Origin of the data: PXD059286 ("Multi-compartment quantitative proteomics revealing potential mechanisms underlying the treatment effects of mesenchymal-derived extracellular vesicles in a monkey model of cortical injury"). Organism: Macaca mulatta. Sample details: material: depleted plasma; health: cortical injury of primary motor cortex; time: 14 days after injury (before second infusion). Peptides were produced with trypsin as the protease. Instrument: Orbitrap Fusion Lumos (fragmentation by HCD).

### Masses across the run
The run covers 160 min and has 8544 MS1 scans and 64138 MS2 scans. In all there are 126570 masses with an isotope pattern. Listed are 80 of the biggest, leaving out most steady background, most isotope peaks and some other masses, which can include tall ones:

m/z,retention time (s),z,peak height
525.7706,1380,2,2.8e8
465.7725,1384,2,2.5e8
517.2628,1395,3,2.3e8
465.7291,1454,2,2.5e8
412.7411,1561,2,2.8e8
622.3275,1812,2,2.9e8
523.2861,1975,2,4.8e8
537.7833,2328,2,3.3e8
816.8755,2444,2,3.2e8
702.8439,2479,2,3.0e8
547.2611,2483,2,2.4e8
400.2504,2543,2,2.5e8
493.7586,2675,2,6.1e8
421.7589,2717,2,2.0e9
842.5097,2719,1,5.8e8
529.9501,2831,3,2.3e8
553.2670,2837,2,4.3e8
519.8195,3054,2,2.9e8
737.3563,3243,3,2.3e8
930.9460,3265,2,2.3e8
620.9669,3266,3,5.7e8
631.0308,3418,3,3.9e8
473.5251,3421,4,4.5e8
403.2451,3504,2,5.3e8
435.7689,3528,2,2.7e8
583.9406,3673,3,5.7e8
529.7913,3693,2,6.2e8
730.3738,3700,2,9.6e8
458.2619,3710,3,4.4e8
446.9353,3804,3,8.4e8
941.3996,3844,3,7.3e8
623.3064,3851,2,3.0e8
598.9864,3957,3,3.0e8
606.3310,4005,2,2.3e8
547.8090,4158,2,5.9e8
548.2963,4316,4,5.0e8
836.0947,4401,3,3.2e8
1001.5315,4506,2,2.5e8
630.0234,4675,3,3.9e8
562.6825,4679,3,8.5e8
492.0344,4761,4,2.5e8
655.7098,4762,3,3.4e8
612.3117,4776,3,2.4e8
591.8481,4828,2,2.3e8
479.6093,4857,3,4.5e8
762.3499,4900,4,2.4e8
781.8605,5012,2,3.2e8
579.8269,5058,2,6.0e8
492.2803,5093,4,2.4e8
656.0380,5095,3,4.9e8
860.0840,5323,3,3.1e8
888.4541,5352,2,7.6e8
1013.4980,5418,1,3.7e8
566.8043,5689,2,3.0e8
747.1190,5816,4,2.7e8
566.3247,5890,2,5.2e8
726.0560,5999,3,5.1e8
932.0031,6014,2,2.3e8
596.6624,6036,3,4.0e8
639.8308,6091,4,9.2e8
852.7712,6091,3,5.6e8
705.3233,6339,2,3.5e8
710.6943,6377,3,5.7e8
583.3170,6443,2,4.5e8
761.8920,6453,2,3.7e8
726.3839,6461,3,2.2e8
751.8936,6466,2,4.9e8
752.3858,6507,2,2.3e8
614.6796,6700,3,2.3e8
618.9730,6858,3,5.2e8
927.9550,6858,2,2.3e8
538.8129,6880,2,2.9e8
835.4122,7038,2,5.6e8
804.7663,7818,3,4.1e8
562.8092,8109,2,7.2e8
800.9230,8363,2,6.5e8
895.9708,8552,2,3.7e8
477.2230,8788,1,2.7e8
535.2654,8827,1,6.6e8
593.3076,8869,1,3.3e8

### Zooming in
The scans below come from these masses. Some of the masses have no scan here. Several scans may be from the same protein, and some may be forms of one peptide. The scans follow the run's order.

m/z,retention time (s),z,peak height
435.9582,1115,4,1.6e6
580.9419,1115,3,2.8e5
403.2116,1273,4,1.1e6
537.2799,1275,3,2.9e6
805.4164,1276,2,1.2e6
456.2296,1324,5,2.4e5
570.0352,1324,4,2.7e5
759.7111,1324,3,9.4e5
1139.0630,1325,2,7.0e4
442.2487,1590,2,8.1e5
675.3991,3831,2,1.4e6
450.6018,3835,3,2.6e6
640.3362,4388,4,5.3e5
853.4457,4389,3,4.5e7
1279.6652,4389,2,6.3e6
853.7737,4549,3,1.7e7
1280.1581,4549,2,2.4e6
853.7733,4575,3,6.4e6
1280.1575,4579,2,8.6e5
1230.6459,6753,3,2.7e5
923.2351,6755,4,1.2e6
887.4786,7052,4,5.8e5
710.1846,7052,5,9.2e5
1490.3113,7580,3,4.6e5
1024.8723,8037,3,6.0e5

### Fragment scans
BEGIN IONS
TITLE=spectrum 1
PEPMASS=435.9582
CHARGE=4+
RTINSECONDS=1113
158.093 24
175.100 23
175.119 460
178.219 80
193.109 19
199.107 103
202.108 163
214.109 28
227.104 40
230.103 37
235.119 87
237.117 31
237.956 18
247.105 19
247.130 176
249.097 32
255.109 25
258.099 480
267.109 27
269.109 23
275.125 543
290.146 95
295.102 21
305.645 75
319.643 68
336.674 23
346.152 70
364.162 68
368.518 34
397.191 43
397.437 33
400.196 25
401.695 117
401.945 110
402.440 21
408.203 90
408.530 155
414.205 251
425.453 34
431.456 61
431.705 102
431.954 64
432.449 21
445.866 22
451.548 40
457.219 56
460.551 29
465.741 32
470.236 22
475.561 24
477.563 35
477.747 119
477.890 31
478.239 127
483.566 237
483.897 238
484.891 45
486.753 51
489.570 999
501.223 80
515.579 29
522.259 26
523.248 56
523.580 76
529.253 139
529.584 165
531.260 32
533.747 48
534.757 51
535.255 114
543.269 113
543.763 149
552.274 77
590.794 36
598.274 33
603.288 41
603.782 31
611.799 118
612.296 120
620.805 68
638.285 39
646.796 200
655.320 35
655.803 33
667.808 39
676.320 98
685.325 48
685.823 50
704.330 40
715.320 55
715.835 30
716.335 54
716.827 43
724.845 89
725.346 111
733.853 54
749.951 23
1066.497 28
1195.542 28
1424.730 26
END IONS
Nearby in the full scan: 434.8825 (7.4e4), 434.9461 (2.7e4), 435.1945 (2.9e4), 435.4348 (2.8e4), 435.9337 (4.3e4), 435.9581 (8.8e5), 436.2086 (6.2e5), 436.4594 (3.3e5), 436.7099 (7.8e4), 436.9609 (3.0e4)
Labelled peaks: 175.119 is y1 +R, 290.146 is y2 +D, 336.674 is y5++ +PRE, 486.753 is y8++ +SGR, 552.274 is y9++ +M, 368.518 is y9+++, 620.805 is y10++ +H, 414.205 is y10+++, 685.325 is y11++ +E, 457.219 is y11+++, 733.853 is y12++ +P, 489.570 is y12+++, 535.255 is y13+++ +H, 401.695 is y13++++, 275.125 is b2 +HH, 501.223 is b4 +PE, 638.285 is b5 +H, 319.643 is b5++, 158.093 is y1-NH3, 655.320 is y5-NH3, 477.747 is y8-H2O++, 478.239 is y8-NH3++, 543.269 is y9-H2O++, 543.763 is y9-NH3++, 611.799 is y10-H2O++, 612.296 is y10-NH3++, 676.320 is y11-H2O++, 724.845 is y12-H2O++, 247.130 is a2, 431.456 is p-H2O++++, 431.705 is p-NH3++++, 199.107 is int(PE-CO), 227.104 is int(PE), 235.119 is int(HP), 249.097 is int(EH-H2O), 267.109 is int(EH), 269.109 is int(HM), 346.152 is int(HPE-H2O), 364.162 is int(HPE), 401.945 is y13++++ isotope, 431.954 is p-NH3++++ isotope, 685.823 is y11++ isotope, 725.346 is y12-H2O++ isotope
What it could be:
1) HHPEHMSGRPREDR - 99%
Protein: Fibronectin (FN1, G7N8U7)

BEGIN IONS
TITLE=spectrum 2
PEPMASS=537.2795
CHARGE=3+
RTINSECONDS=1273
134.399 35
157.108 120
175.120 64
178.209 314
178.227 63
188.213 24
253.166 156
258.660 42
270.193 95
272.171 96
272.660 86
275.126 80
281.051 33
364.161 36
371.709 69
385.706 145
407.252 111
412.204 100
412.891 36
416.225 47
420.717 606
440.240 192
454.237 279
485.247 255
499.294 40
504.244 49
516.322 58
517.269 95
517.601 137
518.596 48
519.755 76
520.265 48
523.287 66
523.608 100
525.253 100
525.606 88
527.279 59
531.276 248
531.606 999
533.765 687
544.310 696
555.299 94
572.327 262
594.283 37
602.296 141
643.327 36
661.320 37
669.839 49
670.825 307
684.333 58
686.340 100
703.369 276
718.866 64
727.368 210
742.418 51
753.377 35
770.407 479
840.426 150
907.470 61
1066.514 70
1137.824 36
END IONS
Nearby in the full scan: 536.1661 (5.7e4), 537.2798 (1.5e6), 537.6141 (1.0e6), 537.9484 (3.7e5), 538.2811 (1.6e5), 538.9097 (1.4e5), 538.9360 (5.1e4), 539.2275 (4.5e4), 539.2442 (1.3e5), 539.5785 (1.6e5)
Labelled peaks: 175.120 is y1 +R, 272.171 is y2 +P, 572.327 is y5 +SGR, 703.369 is y6 +M, 840.426 is y7 +H, 420.717 is y7++, 1066.514 is y9 +PE, 533.765 is y9++, 602.296 is y10++ +H, 670.825 is y11++ +H, 270.193 is b2 +IR, 407.252 is b3 +H, 544.310 is b4 +H, 272.660 is b4++, 770.407 is b6 +PE, 385.706 is b6++, 907.470 is b7 +H, 454.237 is b7++, 519.755 is b8++ +M, 669.839 is b11++ +SGR, 157.108 is y1-H2O, 555.299 is y5-NH3, 686.340 is y6-NH3, 412.204 is y7-NH3++, 525.253 is y9-NH3++, 253.166 is b2-NH3, 753.377 is b6-NH3, 661.320 is b11-NH3++, 531.276 is p-H2O+++, 531.606 is p-NH3+++, 275.126 is int(HH), 364.161 is int(HPE)
What it could be:
1) IRHHPEHMSGRPR - 99%
Protein: Fibronectin (FN1, G7N8U7)

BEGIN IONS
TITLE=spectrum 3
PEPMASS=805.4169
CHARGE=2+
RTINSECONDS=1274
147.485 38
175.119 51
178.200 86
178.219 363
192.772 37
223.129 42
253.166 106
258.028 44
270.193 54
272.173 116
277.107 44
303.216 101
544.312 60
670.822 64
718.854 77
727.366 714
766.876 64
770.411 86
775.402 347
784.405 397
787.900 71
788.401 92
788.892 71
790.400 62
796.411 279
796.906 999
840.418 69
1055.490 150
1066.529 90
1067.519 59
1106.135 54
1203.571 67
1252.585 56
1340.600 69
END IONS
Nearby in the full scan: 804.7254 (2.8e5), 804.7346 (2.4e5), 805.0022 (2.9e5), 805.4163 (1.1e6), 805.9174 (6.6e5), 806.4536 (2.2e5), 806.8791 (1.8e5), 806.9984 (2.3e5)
Same neutral mass as scan 2, at another charge and at about the same time. Shared peaks include scan 2's b2, b4, b6, y1, y2, y7, y9 and y11++.
Labelled peaks: 175.119 is y1 +R, 272.173 is y2 +P, 840.418 is y7, 1066.529 is y9 +PE, 1203.571 is y10 +H, 670.822 is y11++ +H, 270.193 is b2 +IR, 544.312 is b4 +HH, 770.411 is b6 +PE, 253.166 is b2-NH3, 796.411 is p-H2O++, 796.906 is p-NH3++
What it could be:
1) IRHHPEHMSGRPR - 99%
Protein: Fibronectin (FN1, G7N8U7)

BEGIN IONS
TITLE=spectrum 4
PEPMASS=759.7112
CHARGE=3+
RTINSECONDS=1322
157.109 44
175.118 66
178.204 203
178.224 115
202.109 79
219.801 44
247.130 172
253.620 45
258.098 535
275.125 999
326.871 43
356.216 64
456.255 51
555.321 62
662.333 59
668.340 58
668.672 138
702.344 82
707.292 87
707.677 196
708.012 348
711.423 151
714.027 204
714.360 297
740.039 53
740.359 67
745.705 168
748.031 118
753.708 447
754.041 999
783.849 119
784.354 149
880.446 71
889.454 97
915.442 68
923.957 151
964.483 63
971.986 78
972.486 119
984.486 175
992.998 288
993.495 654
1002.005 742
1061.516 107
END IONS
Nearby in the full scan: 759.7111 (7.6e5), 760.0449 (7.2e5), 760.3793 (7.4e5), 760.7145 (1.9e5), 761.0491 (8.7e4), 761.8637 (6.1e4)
Relative to scan 1, this peptide measures about 536.31 Da heavier. Recurring here: that scan's b2 and y1. Shifted by that mass, divided by the ion's charge: that scan's y12++ to 1002.005 (y17++ here), y12+++ to 668.340 (y17+++ here), y13+++ to 714.027 (y18+++ here).
Labelled peaks: 175.118 is y1 +R, 456.255 is y4 +PPS, 555.321 is y5 +V, 711.423 is y6 +R, 356.216 is y6++, 1002.005 is y17++, 668.340 is y17+++, 714.027 is y18+++ +H, 275.125 is b2 +HH, 783.849 is b13++, 157.109 is y1-H2O, 880.446 is y15-NH3++, 992.998 is y17-H2O++, 993.495 is y17-NH3++, 1061.516 is y18-H2O++, 247.130 is a2, 753.708 is p-H2O+++, 714.360 is y18+++ isotope, 754.041 is p-H2O+++ isotope, 784.354 is b13++ isotope
What it could be:
1) HHPEHMSGRPREDRVPPSR - 90%
Protein: Fibronectin (FN1, G7N8U7)

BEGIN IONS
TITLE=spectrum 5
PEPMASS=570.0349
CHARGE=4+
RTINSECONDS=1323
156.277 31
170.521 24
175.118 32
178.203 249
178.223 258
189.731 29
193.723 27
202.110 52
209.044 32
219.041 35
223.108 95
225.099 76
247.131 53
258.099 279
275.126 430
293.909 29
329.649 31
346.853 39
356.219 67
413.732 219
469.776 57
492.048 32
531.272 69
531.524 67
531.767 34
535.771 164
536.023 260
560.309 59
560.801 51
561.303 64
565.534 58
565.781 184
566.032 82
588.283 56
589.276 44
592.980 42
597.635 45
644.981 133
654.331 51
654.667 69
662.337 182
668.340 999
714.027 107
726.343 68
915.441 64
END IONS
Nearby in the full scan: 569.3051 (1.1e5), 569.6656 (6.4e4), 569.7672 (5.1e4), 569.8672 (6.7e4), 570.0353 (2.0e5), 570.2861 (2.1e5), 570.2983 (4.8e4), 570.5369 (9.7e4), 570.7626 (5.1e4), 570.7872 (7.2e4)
Same neutral mass as scan 4, in a different charge state and at about the same time. Recurring here: scan 4's b2, y1, y6++, y17+++ and y18+++.
Labelled peaks: 175.118 is y1 +R, 356.219 is y6++, 413.732 is y7++ +D, 592.980 is y15+++, 668.340 is y17+++ +PE, 714.027 is y18+++ +H, 535.771 is y18++++, 275.126 is b2 +HH, 726.343 is b12++, 247.131 is a2, 565.534 is p-H2O++++, 565.781 is p-NH3++++, 654.331 is int(PREDR), 536.023 is y18++++ isotope, 566.032 is p-NH3++++ isotope
What it could be:
1) HHPEHMSGRPREDRVPPSR - 90%
Protein: Fibronectin (FN1, G7N8U7)

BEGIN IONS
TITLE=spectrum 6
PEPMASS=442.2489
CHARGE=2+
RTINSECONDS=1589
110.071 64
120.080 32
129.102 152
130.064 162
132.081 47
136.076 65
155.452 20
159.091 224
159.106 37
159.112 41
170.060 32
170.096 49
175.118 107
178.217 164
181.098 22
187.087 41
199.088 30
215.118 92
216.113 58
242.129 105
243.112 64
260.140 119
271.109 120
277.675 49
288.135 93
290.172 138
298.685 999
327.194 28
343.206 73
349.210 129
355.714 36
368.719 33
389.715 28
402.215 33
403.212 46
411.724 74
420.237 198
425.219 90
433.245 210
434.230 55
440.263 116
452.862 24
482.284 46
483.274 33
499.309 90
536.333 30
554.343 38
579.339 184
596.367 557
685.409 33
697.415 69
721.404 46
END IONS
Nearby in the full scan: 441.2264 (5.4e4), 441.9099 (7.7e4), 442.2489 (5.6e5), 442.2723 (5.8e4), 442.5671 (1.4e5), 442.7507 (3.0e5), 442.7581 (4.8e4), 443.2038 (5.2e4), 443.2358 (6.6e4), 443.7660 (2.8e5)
Labelled peaks: 175.118 is y1 +R, 499.309 is y4 +PRA, 596.367 is y5 +P, 298.685 is y5++, 697.415 is y6 +T, 349.210 is y6++, 288.135 is b2 +WT, 482.284 is y4-NH3, 579.339 is y5-NH3, 290.172 is y5-NH3++, 260.140 is a2, 433.245 is p-H2O++, 159.091 is imm. W
What it could be:
1) WTPPRAR - 98%
Protein: Fibronectin (FN1, G7N8U7)

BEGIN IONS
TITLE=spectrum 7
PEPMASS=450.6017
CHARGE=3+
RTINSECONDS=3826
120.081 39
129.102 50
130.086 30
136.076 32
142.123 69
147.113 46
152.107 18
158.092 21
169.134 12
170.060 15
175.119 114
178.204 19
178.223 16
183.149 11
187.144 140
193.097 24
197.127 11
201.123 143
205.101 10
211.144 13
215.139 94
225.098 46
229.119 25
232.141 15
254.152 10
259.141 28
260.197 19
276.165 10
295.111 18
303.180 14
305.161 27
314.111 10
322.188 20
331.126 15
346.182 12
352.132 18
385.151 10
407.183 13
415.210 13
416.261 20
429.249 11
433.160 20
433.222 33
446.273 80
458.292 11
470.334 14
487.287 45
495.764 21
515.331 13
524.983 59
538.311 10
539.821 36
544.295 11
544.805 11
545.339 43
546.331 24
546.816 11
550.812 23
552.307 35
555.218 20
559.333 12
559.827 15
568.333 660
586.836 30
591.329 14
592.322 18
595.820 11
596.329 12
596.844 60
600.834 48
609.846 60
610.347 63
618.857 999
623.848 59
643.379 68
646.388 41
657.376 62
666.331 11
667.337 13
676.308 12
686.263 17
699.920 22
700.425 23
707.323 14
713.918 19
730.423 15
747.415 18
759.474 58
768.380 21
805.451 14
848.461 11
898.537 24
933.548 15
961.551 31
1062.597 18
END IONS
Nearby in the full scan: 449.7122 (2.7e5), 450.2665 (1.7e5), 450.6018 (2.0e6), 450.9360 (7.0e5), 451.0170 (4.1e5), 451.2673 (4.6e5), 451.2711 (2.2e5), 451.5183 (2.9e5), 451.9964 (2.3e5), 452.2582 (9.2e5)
Labelled peaks: 175.119 is y1 +R, 276.165 is y2 +T, 446.273 is y4 +GL, 545.339 is y5 +V, 646.388 is y6 +T, 759.474 is y7 +L, 458.292 is y8++ +R, 539.821 is y9++ +Y, 568.333 is y10++ +G, 618.857 is y11++ +T, 215.139 is b2 +IT, 591.329 is b5 +GYR, 805.451 is b7 +LT, 961.551 is b9 +VG, 158.092 is y1-NH3, 259.141 is y2-NH3, 429.249 is y4-NH3, 898.537 is y8-NH3, 559.333 is y10-H2O++, 559.827 is y10-NH3++, 609.846 is y11-H2O++, 610.347 is y11-NH3++, 197.127 is b2-H2O, 254.152 is b3-H2O, 187.144 is a2, 933.548 is a9, 201.123 is int(TV), 136.076 is imm. Y
What it could be:
1) ITGYRLTVGLTR - 99%
Protein: Fibronectin (FN1, G7N8U7)

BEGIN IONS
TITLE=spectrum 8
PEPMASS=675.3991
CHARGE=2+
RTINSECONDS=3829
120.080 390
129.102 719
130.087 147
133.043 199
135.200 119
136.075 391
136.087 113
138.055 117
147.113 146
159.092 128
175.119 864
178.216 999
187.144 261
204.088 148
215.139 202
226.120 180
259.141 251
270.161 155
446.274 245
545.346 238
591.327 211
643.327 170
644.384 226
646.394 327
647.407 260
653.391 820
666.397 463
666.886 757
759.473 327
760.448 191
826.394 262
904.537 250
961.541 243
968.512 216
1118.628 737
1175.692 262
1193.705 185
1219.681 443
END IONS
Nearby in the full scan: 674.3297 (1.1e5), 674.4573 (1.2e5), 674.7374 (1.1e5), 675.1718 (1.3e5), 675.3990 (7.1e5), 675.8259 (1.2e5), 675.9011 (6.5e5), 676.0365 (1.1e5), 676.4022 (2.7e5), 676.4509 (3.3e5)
Same neutral mass as scan 7, in a different charge state and at about the same time. The peaks in common include that scan's b2, b5, b9, y1, y4, y5, y6 and y7.
Labelled peaks: 175.119 is y1 +R, 446.274 is y4 +GLT, 545.346 is y5 +V, 646.394 is y6 +T, 759.473 is y7 +L, 215.139 is b2 +IT, 591.327 is b5 +GYR, 904.537 is b8 +LTV, 961.541 is b9 +G, 1175.692 is b11 +LT, 259.141 is y2-NH3, 1118.628 is y10-NH3, 1219.681 is y11-NH3, 187.144 is a2, 666.397 is p-H2O++, 666.886 is p-NH3++, 136.075 is imm. Y
What it could be:
1) ITGYRLTVGLTR - 99%
Protein: Fibronectin (FN1, G7N8U7)

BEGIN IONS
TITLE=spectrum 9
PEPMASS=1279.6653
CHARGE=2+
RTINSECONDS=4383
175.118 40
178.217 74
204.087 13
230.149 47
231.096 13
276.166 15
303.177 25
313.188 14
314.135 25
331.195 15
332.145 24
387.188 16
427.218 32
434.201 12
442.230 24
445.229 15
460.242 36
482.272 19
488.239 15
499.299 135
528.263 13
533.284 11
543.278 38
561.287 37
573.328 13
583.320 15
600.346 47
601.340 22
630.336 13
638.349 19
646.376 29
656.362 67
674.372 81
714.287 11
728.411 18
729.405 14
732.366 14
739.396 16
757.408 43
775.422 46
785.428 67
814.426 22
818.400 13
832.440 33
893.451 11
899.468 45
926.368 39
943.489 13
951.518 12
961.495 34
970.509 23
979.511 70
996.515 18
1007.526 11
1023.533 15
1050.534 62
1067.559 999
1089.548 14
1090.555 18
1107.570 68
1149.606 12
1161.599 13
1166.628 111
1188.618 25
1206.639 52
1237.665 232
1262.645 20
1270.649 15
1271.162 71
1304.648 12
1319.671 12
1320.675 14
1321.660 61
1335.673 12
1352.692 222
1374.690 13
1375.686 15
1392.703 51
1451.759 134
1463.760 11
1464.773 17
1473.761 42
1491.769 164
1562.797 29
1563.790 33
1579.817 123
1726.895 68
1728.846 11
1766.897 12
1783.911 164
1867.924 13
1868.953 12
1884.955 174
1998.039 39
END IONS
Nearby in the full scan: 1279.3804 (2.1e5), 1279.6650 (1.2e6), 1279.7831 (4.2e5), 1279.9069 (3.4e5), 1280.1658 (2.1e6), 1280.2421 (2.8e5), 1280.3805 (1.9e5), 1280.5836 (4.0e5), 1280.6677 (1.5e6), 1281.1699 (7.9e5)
Labelled peaks: 175.118 is y1 +R, 303.177 is y2 +Q, 499.299 is y4 +PV, 600.346 is y5 +T, 728.411 is y6 +Q, 785.428 is y7 +G, 899.468 is y8 +N, 970.509 is y9 +A, 1067.559 is y10 +P, 1166.628 is y11 +V, 1237.665 is y12 +A, 1352.692 is y13 +D, 1451.759 is y14 +V, 1579.817 is y15 +Q, 1726.895 is y16 +F, 1783.911 is y17 +G, 1884.955 is y18 +T, 1998.039 is y19 +I, 230.149 is b2 +TK, 331.195 is b3 +T, 460.242 is b4 +E, 561.287 is b5 +T, 674.372 is b6 +I, 775.422 is b7 +T, 832.440 is b8 +G, 979.511 is b9 +F, 1107.570 is b10 +Q, 1206.639 is b11 +V, 1321.660 is b12 +D, 1392.703 is b13 +A, 1491.769 is b14 +V, 482.272 is y4-NH3, 583.320 is y5-NH3, 1050.534 is y10-NH3, 1149.606 is y11-NH3, 1335.673 is y13-NH3, 1562.797 is y15-NH3, 1766.897 is y17-NH3, 1867.924 is y18-NH3, 313.188 is b3-H2O, 442.230 is b4-H2O, 543.278 is b5-H2O, 656.362 is b6-H2O, 757.408 is b7-H2O, 814.426 is b8-H2O, 961.495 is b9-H2O, 1089.548 is b10-H2O, 1188.618 is b11-H2O, 1304.648 is b12-NH3, 1374.690 is b13-H2O, 1375.686 is b13-NH3, 1473.761 is b14-H2O, 646.376 is a6, 951.518 is a9, 1270.649 is p-H2O++, 1271.162 is p-NH3++, 231.096 is int(TE), 314.135 is int(TET-H2O), 332.145 is int(TET), 434.201 is int(TGFQ), 445.229 is int(TETI), 1090.555 is b10-H2O isotope, 1563.790 is y15-NH3 isotope
What it could be:
1) TKTETITGFQVDAVPANGQTPVQR - 99%
Protein: Fibronectin (FN1, G7N8U7)

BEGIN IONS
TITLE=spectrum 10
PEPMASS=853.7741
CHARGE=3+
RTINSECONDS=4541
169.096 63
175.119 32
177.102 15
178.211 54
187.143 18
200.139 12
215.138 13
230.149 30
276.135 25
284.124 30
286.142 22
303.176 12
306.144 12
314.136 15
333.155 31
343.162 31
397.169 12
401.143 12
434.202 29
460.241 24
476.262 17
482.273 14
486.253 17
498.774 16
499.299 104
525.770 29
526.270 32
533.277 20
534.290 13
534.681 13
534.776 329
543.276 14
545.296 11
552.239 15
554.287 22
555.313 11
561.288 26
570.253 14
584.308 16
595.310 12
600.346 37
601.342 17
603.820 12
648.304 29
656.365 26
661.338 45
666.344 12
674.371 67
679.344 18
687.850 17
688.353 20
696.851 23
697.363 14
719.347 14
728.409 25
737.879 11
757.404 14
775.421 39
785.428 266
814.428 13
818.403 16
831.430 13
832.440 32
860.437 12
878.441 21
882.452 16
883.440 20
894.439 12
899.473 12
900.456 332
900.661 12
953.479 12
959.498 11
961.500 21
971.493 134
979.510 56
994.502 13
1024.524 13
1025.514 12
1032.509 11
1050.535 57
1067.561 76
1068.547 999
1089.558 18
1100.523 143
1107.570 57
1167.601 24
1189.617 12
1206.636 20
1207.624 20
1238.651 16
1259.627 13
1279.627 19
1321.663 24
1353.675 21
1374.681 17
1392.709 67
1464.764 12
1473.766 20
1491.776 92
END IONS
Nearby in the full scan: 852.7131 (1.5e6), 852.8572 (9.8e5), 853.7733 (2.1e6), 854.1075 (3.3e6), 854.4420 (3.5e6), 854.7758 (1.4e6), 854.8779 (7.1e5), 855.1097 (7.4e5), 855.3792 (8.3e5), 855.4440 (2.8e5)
Compared with scan 9, this peptide measures about 0.98 Da heavier. The peaks in common include scan 9's b13, b14, y1, y2, y4, y5, y6 and y7. Moved by the same mass: scan 9's y8 to 900.456, y9 to 971.493, y10 to 1068.547, y11 to 1167.601, y12 to 1238.651.
Labelled peaks: 175.119 is y1 +R, 303.176 is y2 +Q, 499.299 is y4 +PV, 600.346 is y5 +T, 728.409 is y6 +Q, 785.428 is y7 +G, 900.456 is y8 +N[+0.9840], 971.493 is y9 +A, 486.253 is y9++, 1068.547 is y10 +P, 534.776 is y10++, 1167.601 is y11 +V, 584.308 is y11++, 1238.651 is y12 +A, 1353.675 is y13 +D, 1050.535 is y20++, 230.149 is b2 +TK, 460.241 is b4 +TE, 561.288 is b5 +T, 674.371 is b6 +I, 775.421 is b7 +T, 832.440 is b8 +G, 979.510 is b9 +F, 1107.570 is b10 +Q, 554.287 is b10++, 1206.636 is b11 +V, 603.820 is b11++, 1321.663 is b12 +D, 661.338 is b12++, 1392.709 is b13 +A, 696.851 is b13++, 1491.776 is b14 +V, 482.273 is y4-NH3, 882.452 is y8-H2O, 953.479 is y9-H2O, 525.770 is y10-H2O++, 526.270 is y10-NH3++, 543.276 is b5-H2O, 656.365 is b6-H2O, 757.404 is b7-H2O, 814.428 is b8-H2O, 961.500 is b9-H2O, 1089.558 is b10-H2O, 1189.617 is b11-NH3, 595.310 is b11-NH3++, 1374.681 is b13-H2O, 687.850 is b13-H2O++, 1473.766 is b14-H2O, 737.879 is b14-NH3++, 169.096 is int(PA), 187.143 is int(TI-CO), 215.138 is int(TI), 276.135 is int(FQ), 284.124 is int(PAN[+0.9840]), 286.142 is int(VDA), 306.144 is int(TGF), 333.155 is int(GFQ), 343.162 is int(QVD), 434.202 is int(TGFQ), 570.253 is int(PAN[+0.9840]GQT), 688.353 is b13-H2O++ isotope
What it could be:
1) TKTETITGFQVDAVPAN[+0.9840]GQTPVQR - 98%
Protein: Fibronectin (FN1, G7N8U7)

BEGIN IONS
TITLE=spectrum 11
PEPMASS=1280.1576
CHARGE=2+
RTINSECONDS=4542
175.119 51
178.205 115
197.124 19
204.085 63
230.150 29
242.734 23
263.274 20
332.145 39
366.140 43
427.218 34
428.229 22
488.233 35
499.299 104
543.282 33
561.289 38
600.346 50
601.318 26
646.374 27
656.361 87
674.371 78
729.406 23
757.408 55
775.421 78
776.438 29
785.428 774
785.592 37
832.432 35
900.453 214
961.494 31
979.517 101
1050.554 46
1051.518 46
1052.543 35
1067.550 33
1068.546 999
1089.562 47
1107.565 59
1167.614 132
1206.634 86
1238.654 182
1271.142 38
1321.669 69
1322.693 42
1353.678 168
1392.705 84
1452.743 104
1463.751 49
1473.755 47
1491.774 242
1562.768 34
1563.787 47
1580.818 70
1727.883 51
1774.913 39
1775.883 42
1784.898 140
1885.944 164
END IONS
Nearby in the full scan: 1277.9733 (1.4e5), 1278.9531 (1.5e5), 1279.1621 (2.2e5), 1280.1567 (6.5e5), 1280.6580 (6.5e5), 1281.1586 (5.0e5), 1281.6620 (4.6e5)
The same neutral mass as scan 10, at another charge and at about the same time. The peaks in common include that scan's y5, y7, y8, y10, y11, y12, y13 and y20++.
Labelled peaks: 175.119 is y1 +R, 499.299 is y4 +PVQ, 600.346 is y5 +T, 785.428 is y7 +GQ, 900.453 is y8 +N[+0.9840], 1068.546 is y10 +PA, 1167.614 is y11 +V, 1238.654 is y12 +A, 1353.678 is y13 +D, 1452.743 is y14 +V, 1580.818 is y15 +Q, 1727.883 is y16 +F, 1784.898 is y17 +G, 1885.944 is y18 +T, 1050.554 is y20++ +TI, 230.150 is b2 +TK, 561.289 is b5 +TET, 674.371 is b6 +I, 775.421 is b7 +T, 832.432 is b8 +G, 979.517 is b9 +F, 1107.565 is b10 +Q, 1206.634 is b11 +V, 1321.669 is b12 +D, 1392.705 is b13 +A, 1491.774 is b14 +V, 1774.913 is b17 +PAN[+0.9840], 1051.518 is y10-NH3, 1563.787 is y15-NH3, 543.282 is b5-H2O, 656.361 is b6-H2O, 757.408 is b7-H2O, 961.494 is b9-H2O, 1089.562 is b10-H2O, 1473.755 is b14-H2O, 646.374 is a6, 1271.142 is p-H2O++, 332.145 is int(TET)
What it could be:
1) TKTETITGFQVDAVPAN[+0.9840]GQTPVQR - 99%
Protein: Fibronectin (FN1, G7N8U7)

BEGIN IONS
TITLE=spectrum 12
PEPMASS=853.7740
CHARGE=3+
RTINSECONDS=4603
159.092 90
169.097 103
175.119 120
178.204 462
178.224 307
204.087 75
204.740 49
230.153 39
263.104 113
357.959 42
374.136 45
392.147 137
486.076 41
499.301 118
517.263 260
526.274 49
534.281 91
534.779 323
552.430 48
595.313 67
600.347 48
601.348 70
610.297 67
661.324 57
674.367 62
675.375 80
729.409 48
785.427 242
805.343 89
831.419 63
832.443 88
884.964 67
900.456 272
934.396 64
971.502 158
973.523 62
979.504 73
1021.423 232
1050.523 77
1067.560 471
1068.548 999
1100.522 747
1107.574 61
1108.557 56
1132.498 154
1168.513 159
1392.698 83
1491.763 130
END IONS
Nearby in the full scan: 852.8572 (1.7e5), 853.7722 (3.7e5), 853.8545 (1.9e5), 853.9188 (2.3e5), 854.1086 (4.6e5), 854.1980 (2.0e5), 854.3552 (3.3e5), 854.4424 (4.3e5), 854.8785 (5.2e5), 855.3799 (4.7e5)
The same precursor as scan 10. Recurring here: that scan's y4, y5, y7, y8, y9, y10, y10++ and y20++.
Labelled peaks: 175.119 is y1 +R, 499.301 is y4 +PVQ, 600.347 is y5 +T, 785.427 is y7 +GQ, 900.456 is y8 +N[+0.9840], 971.502 is y9 +A, 1068.548 is y10 +P, 534.779 is y10++, 1050.523 is y20++, 230.153 is b2 +TK, 674.367 is b6, 832.443 is b8 +TG, 979.504 is b9 +F, 1107.574 is b10 +Q, 661.324 is b12++ +VD, 1392.698 is b13 +A, 1491.763 is b14 +V, 595.313 is b11-NH3++, 169.097 is int(PA)
What it could be:
1) TKTETITGFQVDAVPAN[+0.9840]GQTPVQR - 99%
Protein: Fibronectin (FN1, G7N8U7)

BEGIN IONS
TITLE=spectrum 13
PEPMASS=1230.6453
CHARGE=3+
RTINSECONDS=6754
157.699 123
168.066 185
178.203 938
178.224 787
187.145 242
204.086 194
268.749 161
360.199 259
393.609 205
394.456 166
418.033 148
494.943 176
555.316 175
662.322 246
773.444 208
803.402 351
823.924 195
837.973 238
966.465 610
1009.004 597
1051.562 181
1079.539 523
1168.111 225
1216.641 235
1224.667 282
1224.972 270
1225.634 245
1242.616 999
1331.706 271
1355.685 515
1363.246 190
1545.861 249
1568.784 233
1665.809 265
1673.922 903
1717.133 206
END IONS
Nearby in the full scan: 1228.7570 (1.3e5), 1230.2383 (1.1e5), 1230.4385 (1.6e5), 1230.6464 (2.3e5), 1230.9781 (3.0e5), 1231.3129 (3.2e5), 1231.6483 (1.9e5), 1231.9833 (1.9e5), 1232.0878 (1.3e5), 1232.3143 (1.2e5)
Labelled peaks: 360.199 is y3 +NAR, 803.402 is y7, 966.465 is y8 +Y, 1079.539 is y9 +L, 1242.616 is y10 +Y, 1355.685 is y11 +I, 823.924 is y13++ +YK, 1009.004 is y17++, 555.316 is b5, 1545.861 is b14, 773.444 is b14++, 1673.922 is b15 +Q, 1168.111 is b21++, 1224.667 is b22++ +I, 1665.809 is y29-NH3++, 187.145 is a2, 1224.972 is p-NH3+++
What it could be:
1) TIKPDVRSYTITGLQPGTDYKIYLYTLNDNAR - 90%
Protein: Fibronectin (FN1, G7N8U7)

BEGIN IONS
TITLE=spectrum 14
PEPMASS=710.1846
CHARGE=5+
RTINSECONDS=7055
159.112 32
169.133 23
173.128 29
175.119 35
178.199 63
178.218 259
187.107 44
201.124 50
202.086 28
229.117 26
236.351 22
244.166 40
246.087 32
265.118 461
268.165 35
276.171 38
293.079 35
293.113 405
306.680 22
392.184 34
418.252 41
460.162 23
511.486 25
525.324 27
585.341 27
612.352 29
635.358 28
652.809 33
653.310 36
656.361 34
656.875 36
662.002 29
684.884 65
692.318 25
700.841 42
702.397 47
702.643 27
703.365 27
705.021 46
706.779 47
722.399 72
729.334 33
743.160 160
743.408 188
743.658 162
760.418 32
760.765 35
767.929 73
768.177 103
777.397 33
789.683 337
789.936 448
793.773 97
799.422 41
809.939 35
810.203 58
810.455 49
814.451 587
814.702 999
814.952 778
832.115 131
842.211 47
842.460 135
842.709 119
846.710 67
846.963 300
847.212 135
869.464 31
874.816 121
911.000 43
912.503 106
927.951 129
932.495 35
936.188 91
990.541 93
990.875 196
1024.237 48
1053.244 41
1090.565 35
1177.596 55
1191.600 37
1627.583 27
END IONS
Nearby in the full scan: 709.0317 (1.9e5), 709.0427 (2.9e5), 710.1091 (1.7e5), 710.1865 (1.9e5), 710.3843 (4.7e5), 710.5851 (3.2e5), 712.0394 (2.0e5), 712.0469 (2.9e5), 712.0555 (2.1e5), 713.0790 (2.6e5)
Labelled peaks: 175.119 is y1 +R, 525.324 is y4 +PPR, 612.352 is y5 +S, 306.680 is y5++, 684.884 is y12++, 911.000 is y17++, 722.399 is y20+++ +TSR, 793.773 is y22+++ +TL, 832.115 is y23+++ +D, 874.816 is y24+++ +K, 912.503 is y25+++ +L, 936.188 is y26+++ +A, 990.541 is y27+++ +Y, 293.113 is b2 +YE, 392.184 is b3 +V, 777.397 is b14-NH3++, 265.118 is a2, 706.779 is p-NH3^5, 990.875 is y27+++ isotope
What it could be:
1) YEVSVYALKDTLTSRPAQGVVTTLENVSPPRR - 90%
Protein: Fibronectin (FN1, G7N8U7)

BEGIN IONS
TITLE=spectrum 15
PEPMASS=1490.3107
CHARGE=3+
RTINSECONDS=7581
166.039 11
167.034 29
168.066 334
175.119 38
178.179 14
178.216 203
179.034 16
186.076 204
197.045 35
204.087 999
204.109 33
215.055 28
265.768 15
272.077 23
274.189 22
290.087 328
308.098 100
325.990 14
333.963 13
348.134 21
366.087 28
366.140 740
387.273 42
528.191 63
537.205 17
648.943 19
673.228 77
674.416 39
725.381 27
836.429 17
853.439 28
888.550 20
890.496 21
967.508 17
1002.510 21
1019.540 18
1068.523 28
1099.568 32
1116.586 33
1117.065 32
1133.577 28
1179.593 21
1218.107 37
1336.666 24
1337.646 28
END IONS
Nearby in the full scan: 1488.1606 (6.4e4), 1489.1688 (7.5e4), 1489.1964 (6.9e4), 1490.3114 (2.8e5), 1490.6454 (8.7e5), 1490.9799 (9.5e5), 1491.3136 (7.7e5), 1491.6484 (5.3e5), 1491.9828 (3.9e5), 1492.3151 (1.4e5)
Labelled peaks: 175.119 is y1 +R, 274.189 is y2 +V, 387.273 is y3 +L, 674.416 is y6 +STV, 890.496 is y8 +TD, 1019.540 is y9 +E, 1133.577 is y10 +N, 1002.510 is y18++, 725.381 is b7, 853.439 is b8 +Q, 1099.568 is b10 +FV, 836.429 is b8-NH3, 168.066 is HexNAc-2H2O, 186.076 is HexNAc-H2O, 204.087 is HexNAc, 290.087 is NeuGc-H2O, 308.098 is NeuGc, 366.140 is HexHexNAc, 528.191 is Hex2HexNAc, 1116.586 is Y0++, 1218.107 is Y1++
What it could be:
1) LDAPTNLQFVN[+2236.7623]ETDSTVLVR - 90%
Protein: Fibronectin (FN1, G7N8U7)

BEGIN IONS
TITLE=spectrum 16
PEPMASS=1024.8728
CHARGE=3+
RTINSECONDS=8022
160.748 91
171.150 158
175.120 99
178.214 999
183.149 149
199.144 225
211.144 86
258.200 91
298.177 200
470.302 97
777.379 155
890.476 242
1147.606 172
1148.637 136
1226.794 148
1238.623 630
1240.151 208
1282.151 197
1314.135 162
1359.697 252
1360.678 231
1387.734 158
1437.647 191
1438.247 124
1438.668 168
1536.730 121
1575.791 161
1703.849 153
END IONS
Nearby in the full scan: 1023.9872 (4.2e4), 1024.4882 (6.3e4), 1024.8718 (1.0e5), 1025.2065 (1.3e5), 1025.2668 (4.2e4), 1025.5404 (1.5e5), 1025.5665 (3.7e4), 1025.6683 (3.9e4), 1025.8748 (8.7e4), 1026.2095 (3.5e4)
Labelled peaks: 175.120 is y1 +R, 777.379 is y6, 890.476 is y7 +L, 1147.606 is y10 +TGV, 1359.697 is y12 +PD, 1703.849 is y15 +ETN, 1238.623 is y22++, 1282.151 is y23++ +S, 199.144 is b2 +VV, 1240.151 is b24-NH3++, 171.150 is a2, 183.149 is int(PL-CO), 211.144 is int(PL), 298.177 is int(VTP)
What it could be:
1) VVTPLSPPTNLHLETNPDTGVLTVSWER - 90%
Protein: Fibronectin (FN1, G7N8U7)

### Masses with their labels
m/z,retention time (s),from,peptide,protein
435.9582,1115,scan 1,HHPEHMSGRPREDR,FN1
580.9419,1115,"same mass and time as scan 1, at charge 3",HHPEHMSGRPREDR,FN1
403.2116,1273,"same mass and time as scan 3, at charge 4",IRHHPEHMSGRPR,FN1
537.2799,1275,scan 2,IRHHPEHMSGRPR,FN1
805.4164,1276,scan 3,IRHHPEHMSGRPR,FN1
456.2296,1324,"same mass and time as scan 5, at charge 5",HHPEHMSGRPREDRVPPSR,FN1
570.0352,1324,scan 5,HHPEHMSGRPREDRVPPSR,FN1
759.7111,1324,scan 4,HHPEHMSGRPREDRVPPSR,FN1
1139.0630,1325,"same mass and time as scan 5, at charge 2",HHPEHMSGRPREDRVPPSR,FN1
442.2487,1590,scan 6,WTPPRAR,FN1
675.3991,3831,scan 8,ITGYRLTVGLTR,FN1
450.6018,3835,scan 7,ITGYRLTVGLTR,FN1
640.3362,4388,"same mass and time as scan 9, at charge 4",TKTETITGFQVDAVPANGQTPVQR,FN1
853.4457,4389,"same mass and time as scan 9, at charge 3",TKTETITGFQVDAVPANGQTPVQR,FN1
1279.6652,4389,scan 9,TKTETITGFQVDAVPANGQTPVQR,FN1
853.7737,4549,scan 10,TKTETITGFQVDAVPAN[+0.9840]GQTPVQR,FN1
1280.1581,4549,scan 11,TKTETITGFQVDAVPAN[+0.9840]GQTPVQR,FN1
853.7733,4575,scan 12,TKTETITGFQVDAVPAN[+0.9840]GQTPVQR,FN1
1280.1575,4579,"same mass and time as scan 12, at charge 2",TKTETITGFQVDAVPAN[+0.9840]GQTPVQR,FN1
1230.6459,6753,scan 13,TIKPDVRSYTITGLQPGTDYKIYLYTLNDNAR,FN1
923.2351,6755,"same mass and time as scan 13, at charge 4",TIKPDVRSYTITGLQPGTDYKIYLYTLNDNAR,FN1
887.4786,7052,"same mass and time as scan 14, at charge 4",YEVSVYALKDTLTSRPAQGVVTTLENVSPPRR,FN1
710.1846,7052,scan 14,YEVSVYALKDTLTSRPAQGVVTTLENVSPPRR,FN1
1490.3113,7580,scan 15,LDAPTNLQFVN[+2236.7623]ETDSTVLVR,FN1
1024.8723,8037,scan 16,VVTPLSPPTNLHLETNPDTGVLTVSWER,FN1

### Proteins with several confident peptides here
- Scans 1, 2, 3, 4, 5, 6, 7, 8, 9, 10, 11, 12, 13, 14, 15 and 16: 10 peptides of Fibronectin (FN1, G7N8U7). These scans cover residues 997-1035, 1170-1197, 1481-1501, 1879-1910 and 1927-1982 of its 2477 residues.